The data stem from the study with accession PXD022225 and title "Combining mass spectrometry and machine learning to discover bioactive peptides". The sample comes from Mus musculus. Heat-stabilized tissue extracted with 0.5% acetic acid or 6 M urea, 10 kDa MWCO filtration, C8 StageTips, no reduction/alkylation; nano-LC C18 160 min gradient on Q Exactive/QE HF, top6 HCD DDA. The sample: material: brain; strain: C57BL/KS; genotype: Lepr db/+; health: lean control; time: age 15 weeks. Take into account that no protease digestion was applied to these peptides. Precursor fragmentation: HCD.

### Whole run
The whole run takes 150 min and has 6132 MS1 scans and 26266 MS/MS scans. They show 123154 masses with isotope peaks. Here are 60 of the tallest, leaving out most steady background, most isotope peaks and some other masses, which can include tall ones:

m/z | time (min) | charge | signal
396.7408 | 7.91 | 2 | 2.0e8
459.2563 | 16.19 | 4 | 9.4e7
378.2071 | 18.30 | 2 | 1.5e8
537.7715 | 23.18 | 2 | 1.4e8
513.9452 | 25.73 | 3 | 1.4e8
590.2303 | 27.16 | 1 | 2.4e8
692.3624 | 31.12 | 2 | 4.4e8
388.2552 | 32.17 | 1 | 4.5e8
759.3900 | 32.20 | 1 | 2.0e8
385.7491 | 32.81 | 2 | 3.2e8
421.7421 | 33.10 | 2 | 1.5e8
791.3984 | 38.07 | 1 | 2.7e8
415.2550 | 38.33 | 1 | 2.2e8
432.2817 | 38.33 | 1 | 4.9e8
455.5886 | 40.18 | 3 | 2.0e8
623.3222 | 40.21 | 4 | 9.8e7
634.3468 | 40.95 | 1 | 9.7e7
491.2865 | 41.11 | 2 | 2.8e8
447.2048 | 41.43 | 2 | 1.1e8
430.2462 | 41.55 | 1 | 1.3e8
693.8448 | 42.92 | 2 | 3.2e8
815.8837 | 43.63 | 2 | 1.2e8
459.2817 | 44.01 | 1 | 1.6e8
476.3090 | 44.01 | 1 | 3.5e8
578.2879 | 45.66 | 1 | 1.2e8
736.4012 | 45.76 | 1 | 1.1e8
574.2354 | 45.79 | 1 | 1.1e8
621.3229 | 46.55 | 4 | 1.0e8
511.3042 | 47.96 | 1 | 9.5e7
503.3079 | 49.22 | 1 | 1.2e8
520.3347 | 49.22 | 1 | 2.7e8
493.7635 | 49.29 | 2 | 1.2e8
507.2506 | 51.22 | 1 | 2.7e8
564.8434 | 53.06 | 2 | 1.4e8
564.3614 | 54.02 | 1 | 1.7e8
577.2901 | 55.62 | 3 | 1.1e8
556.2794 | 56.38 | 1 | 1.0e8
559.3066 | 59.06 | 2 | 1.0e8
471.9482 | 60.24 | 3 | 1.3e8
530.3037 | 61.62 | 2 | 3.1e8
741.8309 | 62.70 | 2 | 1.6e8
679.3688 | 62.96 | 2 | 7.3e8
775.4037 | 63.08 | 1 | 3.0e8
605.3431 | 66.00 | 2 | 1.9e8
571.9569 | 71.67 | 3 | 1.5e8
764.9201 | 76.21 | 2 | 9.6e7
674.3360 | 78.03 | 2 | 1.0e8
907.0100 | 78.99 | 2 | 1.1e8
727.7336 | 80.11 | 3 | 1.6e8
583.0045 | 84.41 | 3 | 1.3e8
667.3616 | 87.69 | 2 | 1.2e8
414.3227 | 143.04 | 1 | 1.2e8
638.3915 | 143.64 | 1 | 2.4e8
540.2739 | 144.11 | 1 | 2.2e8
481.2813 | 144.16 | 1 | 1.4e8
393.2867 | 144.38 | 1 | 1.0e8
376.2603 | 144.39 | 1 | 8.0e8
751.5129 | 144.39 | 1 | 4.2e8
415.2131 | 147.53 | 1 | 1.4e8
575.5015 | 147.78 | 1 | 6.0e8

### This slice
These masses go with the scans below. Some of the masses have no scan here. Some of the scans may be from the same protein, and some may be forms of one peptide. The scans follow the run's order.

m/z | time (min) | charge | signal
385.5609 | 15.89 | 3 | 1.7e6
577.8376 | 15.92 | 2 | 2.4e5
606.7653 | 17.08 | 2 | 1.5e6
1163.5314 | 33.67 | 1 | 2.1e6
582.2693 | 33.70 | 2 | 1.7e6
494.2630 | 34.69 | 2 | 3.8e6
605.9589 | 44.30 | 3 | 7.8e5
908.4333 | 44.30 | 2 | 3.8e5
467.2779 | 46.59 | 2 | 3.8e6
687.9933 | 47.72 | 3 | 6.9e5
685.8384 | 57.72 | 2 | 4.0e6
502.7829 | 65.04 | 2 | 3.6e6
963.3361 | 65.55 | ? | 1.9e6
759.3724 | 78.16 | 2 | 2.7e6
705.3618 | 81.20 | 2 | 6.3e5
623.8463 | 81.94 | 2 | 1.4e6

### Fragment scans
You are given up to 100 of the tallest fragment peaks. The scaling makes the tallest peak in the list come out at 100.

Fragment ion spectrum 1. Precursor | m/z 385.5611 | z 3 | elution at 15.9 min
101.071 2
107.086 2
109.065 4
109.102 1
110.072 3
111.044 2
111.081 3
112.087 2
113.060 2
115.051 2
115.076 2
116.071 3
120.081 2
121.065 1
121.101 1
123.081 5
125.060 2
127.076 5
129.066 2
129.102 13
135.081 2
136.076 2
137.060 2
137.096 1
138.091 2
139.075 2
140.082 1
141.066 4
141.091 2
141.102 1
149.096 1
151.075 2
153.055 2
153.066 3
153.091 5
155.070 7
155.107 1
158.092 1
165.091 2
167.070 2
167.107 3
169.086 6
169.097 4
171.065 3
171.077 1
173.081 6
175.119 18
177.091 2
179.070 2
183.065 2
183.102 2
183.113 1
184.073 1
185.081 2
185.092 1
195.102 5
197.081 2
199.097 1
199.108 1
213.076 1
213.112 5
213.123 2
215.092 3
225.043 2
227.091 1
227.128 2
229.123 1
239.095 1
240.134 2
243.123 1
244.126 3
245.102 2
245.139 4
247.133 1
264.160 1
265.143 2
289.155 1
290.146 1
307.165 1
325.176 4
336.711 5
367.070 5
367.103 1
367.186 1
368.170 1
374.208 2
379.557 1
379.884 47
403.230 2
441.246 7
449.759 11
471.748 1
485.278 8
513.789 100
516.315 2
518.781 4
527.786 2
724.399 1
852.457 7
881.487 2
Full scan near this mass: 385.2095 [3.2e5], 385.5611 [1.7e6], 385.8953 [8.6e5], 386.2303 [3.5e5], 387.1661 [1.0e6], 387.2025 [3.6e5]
Candidate: KGAPERILDR
Probability correct: 99%
Could also be: none found
From: Sodium/potassium-transporting ATPase subunit alpha-3 (Atp1a3, Q6PIC6) (or a close relative)
Peaks accounted for:
int. GA-28	101.071
imm(R-17)	112.087
b3-18(2+)	120.081
int. GA	129.066
y1-17	158.092
b2-17	169.097
y1	175.119
b3-17	240.134
y2	290.146
y5(2+)	336.711
precursor-18(3+)	379.557
precursor-17(3+)	379.884
y3	403.230
y7-17(2+)	441.246
y7(2+)	449.759
y8(2+)	485.278
y9(2+)	513.789
y4	516.315
int. PERILD	724.399
y7-17	881.487

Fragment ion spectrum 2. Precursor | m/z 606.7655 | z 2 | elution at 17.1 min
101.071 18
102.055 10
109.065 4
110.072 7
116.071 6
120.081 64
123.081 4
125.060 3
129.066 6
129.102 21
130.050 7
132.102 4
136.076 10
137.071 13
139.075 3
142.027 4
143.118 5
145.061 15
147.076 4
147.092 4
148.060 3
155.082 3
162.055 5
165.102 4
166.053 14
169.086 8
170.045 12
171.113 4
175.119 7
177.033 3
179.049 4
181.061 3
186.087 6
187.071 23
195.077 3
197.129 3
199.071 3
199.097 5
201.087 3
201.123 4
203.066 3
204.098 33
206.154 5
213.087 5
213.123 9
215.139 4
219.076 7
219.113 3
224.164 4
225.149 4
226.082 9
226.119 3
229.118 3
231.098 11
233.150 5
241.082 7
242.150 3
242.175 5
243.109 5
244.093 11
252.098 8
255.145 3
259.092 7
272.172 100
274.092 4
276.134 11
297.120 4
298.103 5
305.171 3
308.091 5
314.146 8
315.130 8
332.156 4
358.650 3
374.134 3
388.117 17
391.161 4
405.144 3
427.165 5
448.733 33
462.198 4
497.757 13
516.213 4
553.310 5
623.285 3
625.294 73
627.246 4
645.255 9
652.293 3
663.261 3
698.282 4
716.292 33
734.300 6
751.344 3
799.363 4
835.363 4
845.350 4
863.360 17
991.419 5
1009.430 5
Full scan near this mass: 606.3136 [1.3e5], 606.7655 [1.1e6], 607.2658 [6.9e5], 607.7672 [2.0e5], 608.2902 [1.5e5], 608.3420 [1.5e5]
Candidate: EEM[Oxidation]KEAFQNA
Probability correct: 99%
Could also be: none found
From: Sodium/potassium-transporting ATPase subunit alpha-3 (Atp1a3, Q6PIC6)
Peaks accounted for:
imm(Q)	101.071
a1	102.055
imm(F)	120.081
y2-18	186.087
y2-17	187.071
y2	204.098
a2	231.098
b2-18	241.082
b2	259.092
y3-18	314.146
y3-17	315.130
y3	332.156
b6-18(2+)	358.650
b3-18	388.117
y4-17	462.198
b4-18	516.213
b5-18	645.255
b5	663.261
b6-18	716.292
b6	734.300
b7-18	863.360
b8-18	991.419
b8	1009.430

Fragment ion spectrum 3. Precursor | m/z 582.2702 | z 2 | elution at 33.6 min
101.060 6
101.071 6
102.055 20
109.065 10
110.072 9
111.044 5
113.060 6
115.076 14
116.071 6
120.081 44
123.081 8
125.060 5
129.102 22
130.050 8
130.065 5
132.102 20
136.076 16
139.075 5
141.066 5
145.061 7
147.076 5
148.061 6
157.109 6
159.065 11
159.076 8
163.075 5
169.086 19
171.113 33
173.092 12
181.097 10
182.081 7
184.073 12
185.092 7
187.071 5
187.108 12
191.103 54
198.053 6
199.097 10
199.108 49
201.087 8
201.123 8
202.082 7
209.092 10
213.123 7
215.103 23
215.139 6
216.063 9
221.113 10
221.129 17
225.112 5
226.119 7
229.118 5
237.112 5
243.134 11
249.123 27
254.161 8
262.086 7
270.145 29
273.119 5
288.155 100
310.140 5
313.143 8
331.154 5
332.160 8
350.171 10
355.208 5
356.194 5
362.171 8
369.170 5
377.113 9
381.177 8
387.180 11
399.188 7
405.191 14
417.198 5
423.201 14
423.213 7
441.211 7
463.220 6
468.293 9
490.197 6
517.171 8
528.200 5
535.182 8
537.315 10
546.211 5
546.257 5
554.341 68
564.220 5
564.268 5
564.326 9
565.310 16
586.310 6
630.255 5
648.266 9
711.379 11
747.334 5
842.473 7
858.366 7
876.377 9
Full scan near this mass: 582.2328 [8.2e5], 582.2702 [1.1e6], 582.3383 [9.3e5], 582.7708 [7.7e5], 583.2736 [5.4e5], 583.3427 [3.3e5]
Candidate: GTNM[Oxidation]DIVEPTA
Probability correct: 99%
Could also be: none found
From: cAMP-dependent protein kinase type II-beta regulatory subunit (Prkar2b, P31324)
Peaks accounted for:
imm(E)	102.055
b2-18	141.066
b2	159.076
y2-18	173.092
y2	191.103
y3-18	270.145
b3	273.119
y3	288.155
int. NM[Oxidation]D	377.113
y4-18	399.188
y4	417.198
int. NM[Oxidation]DI	490.197
b5-18	517.171
b5	535.182
b6-18	630.255
b6	648.266
b7	747.334
b8-18	858.366
b8	876.377

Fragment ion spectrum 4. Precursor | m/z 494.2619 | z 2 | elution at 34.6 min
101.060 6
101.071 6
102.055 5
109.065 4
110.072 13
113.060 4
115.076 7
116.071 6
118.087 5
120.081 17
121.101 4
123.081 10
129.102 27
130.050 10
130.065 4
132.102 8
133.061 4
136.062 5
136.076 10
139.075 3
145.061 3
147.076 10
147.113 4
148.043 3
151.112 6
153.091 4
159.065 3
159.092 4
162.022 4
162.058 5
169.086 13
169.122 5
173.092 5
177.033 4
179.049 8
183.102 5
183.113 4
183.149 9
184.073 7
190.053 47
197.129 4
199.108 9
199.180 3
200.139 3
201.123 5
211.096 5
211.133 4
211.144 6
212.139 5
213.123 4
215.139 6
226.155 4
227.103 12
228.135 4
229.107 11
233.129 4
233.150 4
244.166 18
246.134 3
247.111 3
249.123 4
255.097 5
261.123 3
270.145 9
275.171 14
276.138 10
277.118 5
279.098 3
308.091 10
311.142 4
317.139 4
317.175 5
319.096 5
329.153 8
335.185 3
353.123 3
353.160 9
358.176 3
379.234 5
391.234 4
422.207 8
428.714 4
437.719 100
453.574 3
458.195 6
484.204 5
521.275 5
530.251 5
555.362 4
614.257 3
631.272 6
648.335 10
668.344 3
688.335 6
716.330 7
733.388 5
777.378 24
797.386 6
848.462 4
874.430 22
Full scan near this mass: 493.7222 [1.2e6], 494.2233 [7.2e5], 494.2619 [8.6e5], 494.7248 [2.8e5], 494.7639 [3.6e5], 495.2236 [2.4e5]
Candidate: LPEEQFPK
Probability correct: 99%
Could also be: none found
From: Sodium/potassium-transporting ATPase subunit alpha-3 (Atp1a3, Q6PIC6)
Peaks accounted for:
imm(Q)	101.071
imm(E)	102.055
imm(F)	120.081
y1-18	129.102
y1	147.113
a2	183.149
b2	211.144
y2-18	226.155
y2	244.166
y3	391.234
y7-18(2+)	428.714
y7(2+)	437.719
int. PEEQ	484.204
int. PEEQF	631.272
y5	648.335
y6	777.378
y7	874.430

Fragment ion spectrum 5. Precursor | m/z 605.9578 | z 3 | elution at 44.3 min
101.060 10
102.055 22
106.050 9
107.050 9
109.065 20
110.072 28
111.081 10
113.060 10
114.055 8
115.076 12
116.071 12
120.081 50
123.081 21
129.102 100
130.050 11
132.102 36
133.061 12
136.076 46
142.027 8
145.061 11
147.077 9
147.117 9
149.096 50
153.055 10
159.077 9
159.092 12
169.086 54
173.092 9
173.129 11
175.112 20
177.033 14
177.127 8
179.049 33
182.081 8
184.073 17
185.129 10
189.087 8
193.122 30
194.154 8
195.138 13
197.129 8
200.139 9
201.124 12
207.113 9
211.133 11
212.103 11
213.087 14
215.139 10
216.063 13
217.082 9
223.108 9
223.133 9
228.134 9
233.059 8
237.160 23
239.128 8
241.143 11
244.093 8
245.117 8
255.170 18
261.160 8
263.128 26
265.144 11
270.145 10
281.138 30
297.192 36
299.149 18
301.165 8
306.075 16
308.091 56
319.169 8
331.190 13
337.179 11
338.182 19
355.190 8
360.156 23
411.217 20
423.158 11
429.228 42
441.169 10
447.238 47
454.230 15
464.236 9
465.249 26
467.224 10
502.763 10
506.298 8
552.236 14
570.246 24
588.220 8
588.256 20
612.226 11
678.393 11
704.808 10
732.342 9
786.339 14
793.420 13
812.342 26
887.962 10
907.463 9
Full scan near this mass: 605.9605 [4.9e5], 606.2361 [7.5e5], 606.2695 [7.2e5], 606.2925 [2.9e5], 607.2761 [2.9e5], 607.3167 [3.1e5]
Candidate: SIHETEDPNDNRYLL
Probability correct: 99%
Could also be: none found
From: Sodium/potassium-transporting ATPase subunit alpha-3 (Atp1a3, Q6PIC6)
Peaks accounted for:
imm(E)	102.055
imm(H)	110.072
y1	132.102
imm(Y)	136.076
a2	173.129
b2	201.124
y5-17(2+)	331.190
b3	338.182
b4	467.224
y8(2+)	502.763
y5	678.393
b12(2+)	704.808
b13(2+)	786.339
y6	793.420
b7	812.342
y7	907.463

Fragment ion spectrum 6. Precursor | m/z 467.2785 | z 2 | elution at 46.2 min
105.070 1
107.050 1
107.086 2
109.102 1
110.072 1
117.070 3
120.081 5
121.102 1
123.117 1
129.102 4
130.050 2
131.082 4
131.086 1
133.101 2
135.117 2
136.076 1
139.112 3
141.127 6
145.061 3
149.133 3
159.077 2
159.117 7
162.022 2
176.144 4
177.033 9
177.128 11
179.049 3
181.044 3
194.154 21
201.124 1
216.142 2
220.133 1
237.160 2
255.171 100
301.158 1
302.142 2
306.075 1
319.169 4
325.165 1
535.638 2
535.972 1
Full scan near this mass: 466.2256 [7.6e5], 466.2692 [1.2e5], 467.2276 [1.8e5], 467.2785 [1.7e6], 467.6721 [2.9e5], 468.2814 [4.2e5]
Candidate: not identified

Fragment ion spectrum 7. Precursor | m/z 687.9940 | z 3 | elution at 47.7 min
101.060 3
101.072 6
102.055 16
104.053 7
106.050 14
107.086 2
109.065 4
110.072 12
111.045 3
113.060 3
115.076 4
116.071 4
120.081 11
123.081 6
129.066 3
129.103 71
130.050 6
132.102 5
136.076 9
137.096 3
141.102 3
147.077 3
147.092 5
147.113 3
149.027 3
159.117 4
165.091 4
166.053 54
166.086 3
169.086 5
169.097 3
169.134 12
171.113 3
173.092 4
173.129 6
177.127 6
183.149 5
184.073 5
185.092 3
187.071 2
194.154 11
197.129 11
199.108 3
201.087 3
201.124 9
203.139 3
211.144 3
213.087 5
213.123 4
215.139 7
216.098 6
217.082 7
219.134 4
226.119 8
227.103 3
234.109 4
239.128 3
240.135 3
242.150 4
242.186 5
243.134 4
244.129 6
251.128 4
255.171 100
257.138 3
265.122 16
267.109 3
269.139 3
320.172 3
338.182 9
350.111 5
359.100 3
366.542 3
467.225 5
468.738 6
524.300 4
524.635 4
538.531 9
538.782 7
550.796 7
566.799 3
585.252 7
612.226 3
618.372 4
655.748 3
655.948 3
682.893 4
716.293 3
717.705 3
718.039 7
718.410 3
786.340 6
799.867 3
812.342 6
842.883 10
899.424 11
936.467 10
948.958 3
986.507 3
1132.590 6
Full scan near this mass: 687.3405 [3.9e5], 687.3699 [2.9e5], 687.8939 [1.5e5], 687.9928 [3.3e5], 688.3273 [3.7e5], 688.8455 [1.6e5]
Relative to scan 5, the neutral mass is about 246.11 Da heavier. Shared peaks include scan 5's b2, b3, b4, b7 and b13(2+).
Candidate: SIHETEDPNDNRYLLVM[Oxidation]
Probability correct: 99%
Could also be: none found
From: Sodium/potassium-transporting ATPase subunit alpha-3 (Atp1a3, Q6PIC6)
Peaks accounted for:
imm(E)	102.055
imm(M)	104.053
imm(H)	110.072
imm(Y)	136.076
y1	166.053
a2	173.129
b2	201.124
y2	265.122
b3-18	320.172
b3	338.182
b4	467.225
b13(2+)	786.340
b7	812.342
b14(2+)	842.883
b15(2+)	899.424
b16(2+)	948.958

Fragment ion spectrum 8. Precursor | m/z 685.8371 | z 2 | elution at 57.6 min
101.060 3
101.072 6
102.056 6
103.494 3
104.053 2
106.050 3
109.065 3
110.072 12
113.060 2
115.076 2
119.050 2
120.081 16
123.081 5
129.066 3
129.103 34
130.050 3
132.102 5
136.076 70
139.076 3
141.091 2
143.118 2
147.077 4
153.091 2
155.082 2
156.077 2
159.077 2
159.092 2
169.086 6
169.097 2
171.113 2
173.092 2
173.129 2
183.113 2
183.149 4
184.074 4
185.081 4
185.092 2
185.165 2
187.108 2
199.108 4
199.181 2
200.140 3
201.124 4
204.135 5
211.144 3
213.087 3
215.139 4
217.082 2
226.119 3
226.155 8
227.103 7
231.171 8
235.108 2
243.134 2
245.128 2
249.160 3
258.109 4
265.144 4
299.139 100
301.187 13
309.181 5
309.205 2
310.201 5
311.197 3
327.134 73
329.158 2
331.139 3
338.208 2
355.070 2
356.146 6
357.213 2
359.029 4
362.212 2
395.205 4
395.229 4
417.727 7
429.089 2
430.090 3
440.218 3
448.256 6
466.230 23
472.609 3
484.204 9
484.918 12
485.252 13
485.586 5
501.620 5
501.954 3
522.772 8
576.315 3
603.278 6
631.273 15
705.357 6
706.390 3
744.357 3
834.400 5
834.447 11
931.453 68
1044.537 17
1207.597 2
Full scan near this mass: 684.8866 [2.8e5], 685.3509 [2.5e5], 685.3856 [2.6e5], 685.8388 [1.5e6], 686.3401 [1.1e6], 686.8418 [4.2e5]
Candidate: YYLPEEQFPKG
Probability correct: 99%
Could also be: none found
From: Sodium/potassium-transporting ATPase subunit alpha-3 (Atp1a3, Q6PIC6)
Peaks accounted for:
imm(Q)	101.072
imm(E)	102.056
imm(F)	120.081
imm(Y)	136.076
int. LP-28	183.149
y2-17	187.108
int. PE-28	199.108
y2	204.135
int. LP	211.144
int. PK	226.155
int. PE	227.103
int. FP	245.128
int. EQ	258.109
a2	299.139
y3	301.187
b2	327.134
int. PEE	356.146
b3	440.218
y4	448.256
y8(2+)	466.230
int. PEEQ	484.204
y9(2+)	522.772
y5	576.315
int. PEEQF	631.273
y6	705.357
y7	834.400
y8	931.453
y9	1044.537
y10	1207.597

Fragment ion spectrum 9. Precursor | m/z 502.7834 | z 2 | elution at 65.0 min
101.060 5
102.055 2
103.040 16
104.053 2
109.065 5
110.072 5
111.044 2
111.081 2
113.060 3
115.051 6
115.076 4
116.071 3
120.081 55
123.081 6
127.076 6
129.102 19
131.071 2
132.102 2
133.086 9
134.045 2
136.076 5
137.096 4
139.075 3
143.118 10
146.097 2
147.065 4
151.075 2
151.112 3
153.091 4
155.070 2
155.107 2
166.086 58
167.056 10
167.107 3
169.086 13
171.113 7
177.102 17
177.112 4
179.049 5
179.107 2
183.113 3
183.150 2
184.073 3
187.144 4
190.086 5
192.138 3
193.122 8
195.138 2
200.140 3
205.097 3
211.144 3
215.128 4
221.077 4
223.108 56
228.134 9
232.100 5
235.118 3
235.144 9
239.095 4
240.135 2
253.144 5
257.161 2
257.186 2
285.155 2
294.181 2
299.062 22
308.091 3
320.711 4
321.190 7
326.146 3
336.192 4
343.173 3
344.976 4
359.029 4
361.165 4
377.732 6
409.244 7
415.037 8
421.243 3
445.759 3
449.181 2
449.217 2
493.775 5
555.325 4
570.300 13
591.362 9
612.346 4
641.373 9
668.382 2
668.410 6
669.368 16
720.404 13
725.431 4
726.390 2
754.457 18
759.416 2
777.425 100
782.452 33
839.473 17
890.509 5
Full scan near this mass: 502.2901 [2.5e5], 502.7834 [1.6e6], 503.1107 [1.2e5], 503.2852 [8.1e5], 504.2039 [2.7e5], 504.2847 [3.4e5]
Candidate: GGLGERVLGF
Probability correct: 99%
Could also be: none found
From: Sodium/potassium-transporting ATPase subunit alpha-3 (Atp1a3, Q6PIC6) (or a close relative)
Peaks accounted for:
imm(E)	102.055
b2	115.051
imm(F)	120.081
int. GL-28	143.118
y1	166.086
int. GL	171.113
a3	200.140
y2-18	205.097
y2	223.108
b3	228.134
a4	257.161
b4	285.155
y3	336.192
int. GER	343.173
y8(2+)	445.759
precursor-18(2+)	493.775
b6	570.300
y5	591.362
a7	641.373
b7	669.368
y6	720.404
a8	754.457
y7-18	759.416
y7	777.425
b8	782.452
b9	839.473
y8	890.509

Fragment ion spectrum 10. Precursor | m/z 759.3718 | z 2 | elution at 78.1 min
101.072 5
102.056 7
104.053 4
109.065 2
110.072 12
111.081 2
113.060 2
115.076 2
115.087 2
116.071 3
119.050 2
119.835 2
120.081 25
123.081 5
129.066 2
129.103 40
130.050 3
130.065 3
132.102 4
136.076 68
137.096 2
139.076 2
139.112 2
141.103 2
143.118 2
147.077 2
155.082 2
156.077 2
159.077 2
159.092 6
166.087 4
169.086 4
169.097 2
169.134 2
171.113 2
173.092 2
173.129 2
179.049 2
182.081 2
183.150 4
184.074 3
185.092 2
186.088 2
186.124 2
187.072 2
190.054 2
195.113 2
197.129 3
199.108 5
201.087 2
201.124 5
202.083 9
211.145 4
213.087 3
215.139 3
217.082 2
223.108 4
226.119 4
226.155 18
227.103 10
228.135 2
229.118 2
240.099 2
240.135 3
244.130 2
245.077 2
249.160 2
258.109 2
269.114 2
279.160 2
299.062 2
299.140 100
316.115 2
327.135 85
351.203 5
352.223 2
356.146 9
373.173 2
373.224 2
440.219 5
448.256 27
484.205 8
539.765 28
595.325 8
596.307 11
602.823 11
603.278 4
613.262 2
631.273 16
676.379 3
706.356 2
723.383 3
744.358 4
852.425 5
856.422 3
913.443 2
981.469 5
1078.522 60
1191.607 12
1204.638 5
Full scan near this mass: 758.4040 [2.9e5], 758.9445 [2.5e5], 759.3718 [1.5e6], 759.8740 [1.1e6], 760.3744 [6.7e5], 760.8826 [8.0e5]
Compared with scan 8, this peptide measures about 147.07 Da heavier. Shared peaks include scan 8's b2 and b3. Moved by the same mass: scan 8's y2 to 351.203 (y3 here), y3 to 448.256 (y4 here), y4 to 595.325 (y5 here), y5 to 723.383 (y6 here), y6 to 852.425 (y7 here).
Candidate: YYLPEEQFPKGF
Probability correct: 99%
Could also be: none found
From: Sodium/potassium-transporting ATPase subunit alpha-3 (Atp1a3, Q6PIC6)
Peaks accounted for:
imm(Q)	101.072
imm(E)	102.056
imm(F)	120.081
imm(Y)	136.076
y1	166.087
int. LP-28	183.150
int. KG	186.124
int. PE-28	199.108
int. LP	211.145
y2	223.108
int. PK	226.155
int. PE	227.103
int. EQ-18	240.099
int. EQ	258.109
a2	299.140
b2	327.135
y3	351.203
int. PEE	356.146
int. FPK	373.224
b3	440.219
y4	448.256
int. PEEQ	484.205
y9(2+)	539.765
y5	595.325
y10(2+)	596.307
int. PEEQF	631.273
y6-17	706.356
y6	723.383
y7	852.425
y8	981.469
y9	1078.522
y10	1191.607

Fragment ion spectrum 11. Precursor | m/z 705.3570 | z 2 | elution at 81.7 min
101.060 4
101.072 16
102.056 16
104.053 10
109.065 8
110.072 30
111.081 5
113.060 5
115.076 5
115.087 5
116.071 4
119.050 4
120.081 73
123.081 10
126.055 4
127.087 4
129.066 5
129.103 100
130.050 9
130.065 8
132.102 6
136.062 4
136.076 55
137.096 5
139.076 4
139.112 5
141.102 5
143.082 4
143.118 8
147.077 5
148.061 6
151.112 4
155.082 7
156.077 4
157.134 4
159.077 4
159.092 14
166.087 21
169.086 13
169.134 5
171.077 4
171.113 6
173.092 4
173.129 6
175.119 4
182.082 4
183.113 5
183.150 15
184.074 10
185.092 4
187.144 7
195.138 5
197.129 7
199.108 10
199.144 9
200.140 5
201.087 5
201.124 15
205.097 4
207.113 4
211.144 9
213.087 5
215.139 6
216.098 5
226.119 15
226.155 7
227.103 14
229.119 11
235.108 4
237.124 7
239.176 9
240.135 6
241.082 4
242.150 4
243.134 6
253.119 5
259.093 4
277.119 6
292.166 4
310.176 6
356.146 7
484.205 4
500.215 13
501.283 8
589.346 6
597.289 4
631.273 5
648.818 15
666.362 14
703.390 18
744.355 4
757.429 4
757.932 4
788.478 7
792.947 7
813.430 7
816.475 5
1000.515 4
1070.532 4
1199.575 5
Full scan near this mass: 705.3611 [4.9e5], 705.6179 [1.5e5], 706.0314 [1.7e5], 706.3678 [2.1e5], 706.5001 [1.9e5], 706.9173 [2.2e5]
Relative to scan 4, this peptide measures about 422.19 Da heavier. Recurring here: scan 4's b2. Shifted by that mass, divided by the ion's charge: scan 4's y2 to 666.362 (y6 here), y3 to 813.430 (y7 here), y5 to 1070.532 (y9 here), y6 to 1199.575 (y10 here), y7(2+) to 648.818 (y11(2+) here).
Candidate: LPEEQFPKGFAF
Probability correct: 90%
Could also be: none found
From: Sodium/potassium-transporting ATPase subunit alpha-3 (Atp1a3, Q6PIC6)
Peaks accounted for:
imm(Q)	101.072
imm(E)	102.056
imm(F)	120.081
y1	166.087
a2	183.150
b2	211.144
y2	237.124
b5	597.289
y11(2+)	648.818
y6	666.362
b6	744.355
y7	813.430
y9	1070.532
y10	1199.575

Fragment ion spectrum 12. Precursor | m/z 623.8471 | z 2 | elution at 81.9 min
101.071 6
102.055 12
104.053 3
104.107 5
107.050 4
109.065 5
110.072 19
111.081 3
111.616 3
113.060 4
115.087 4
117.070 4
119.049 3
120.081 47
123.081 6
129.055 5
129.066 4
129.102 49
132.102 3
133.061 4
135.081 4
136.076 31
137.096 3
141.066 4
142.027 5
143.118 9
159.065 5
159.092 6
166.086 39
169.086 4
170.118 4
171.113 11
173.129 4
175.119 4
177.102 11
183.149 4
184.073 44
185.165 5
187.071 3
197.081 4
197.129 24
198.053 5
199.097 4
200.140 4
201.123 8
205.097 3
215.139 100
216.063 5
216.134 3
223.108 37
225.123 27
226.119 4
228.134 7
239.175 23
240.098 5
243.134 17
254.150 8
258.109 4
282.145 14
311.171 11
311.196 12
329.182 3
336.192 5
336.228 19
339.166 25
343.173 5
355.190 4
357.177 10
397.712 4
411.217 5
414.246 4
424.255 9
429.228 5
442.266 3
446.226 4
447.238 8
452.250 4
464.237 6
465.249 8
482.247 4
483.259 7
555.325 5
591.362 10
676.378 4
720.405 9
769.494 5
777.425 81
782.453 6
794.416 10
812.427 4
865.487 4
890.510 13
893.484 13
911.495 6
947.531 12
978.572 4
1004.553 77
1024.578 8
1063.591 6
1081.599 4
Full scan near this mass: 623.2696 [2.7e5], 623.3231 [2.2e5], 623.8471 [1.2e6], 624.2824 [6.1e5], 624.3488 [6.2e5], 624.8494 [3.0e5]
Compared with scan 9, this peptide measures about 242.13 Da heavier. The peaks in common include scan 9's y1, y2, y3, y5, y6, y7 and y8. Moved by the same mass: that scan's b2 to 357.177 (b4 here), b6 to 812.427 (b8 here), b7 to 911.495 (b9 here), b8 to 1024.578 (b10 here), b9 to 1081.599 (b11 here).
Candidate: ELGGLGERVLGF
Probability correct: 99%
Could also be: none found
From: Sodium/potassium-transporting ATPase subunit alpha-3 (Atp1a3, Q6PIC6) (or a close relative)
Peaks accounted for:
a1	102.055
imm(F)	120.081
int. LG-28	143.118
y1	166.086
int. LG	171.113
int. GE	187.071
y2-18	205.097
a2	215.139
y2	223.108
b2-18	225.123
int. LGG	228.134
b2	243.134
b3-18	282.145
a4	329.182
y3	336.192
b4-18	339.166
int. GER	343.173
b4	357.177
b8-18(2+)	397.712
b5-18	452.250
y5	591.362
y6	720.405
y7	777.425
b8-18	794.416
b8	812.427
y8	890.510
b9-18	893.484
b9	911.495
y9	947.531
y10	1004.553
b10	1024.578
b11-18	1063.591
b11	1081.599

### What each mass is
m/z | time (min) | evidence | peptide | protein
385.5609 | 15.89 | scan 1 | KGAPERILDR | Atp1a3 (or a close relative)
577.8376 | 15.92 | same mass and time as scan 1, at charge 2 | KGAPERILDR | Atp1a3 (or a close relative)
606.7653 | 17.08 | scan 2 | EEM[Oxidation]KEAFQNA | Atp1a3
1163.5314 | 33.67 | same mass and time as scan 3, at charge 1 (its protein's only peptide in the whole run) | GTNM[Oxidation]DIVEPTA | Prkar2b (rests on one peptide)
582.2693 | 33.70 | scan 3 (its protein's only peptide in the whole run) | GTNM[Oxidation]DIVEPTA | Prkar2b (rests on one peptide)
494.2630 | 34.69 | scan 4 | LPEEQFPK | Atp1a3
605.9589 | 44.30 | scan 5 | SIHETEDPNDNRYLL | Atp1a3
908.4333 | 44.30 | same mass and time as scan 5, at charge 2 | SIHETEDPNDNRYLL | Atp1a3
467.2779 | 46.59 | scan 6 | unknown | -
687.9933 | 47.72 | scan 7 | SIHETEDPNDNRYLLVM[Oxidation] | Atp1a3
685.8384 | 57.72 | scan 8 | YYLPEEQFPKG | Atp1a3
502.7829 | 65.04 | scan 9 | GGLGERVLGF | Atp1a3 (or a close relative)
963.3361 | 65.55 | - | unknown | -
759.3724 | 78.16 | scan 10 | YYLPEEQFPKGF | Atp1a3
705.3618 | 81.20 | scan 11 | LPEEQFPKGFAF | Atp1a3
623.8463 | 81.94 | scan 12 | ELGGLGERVLGF | Atp1a3 (or a close relative)

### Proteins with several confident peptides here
- Scans 1, 2, 4, 5, 7, 8, 9, 10, 11 and 12: 10 peptides of Sodium/potassium-transporting ATPase subunit alpha-3 (Atp1a3, Q6PIC6). These scans cover residues 481-507, 522-531, 534-545 and 548-561 of its 1013 residues. 3 of the peptides could also come from a close relative.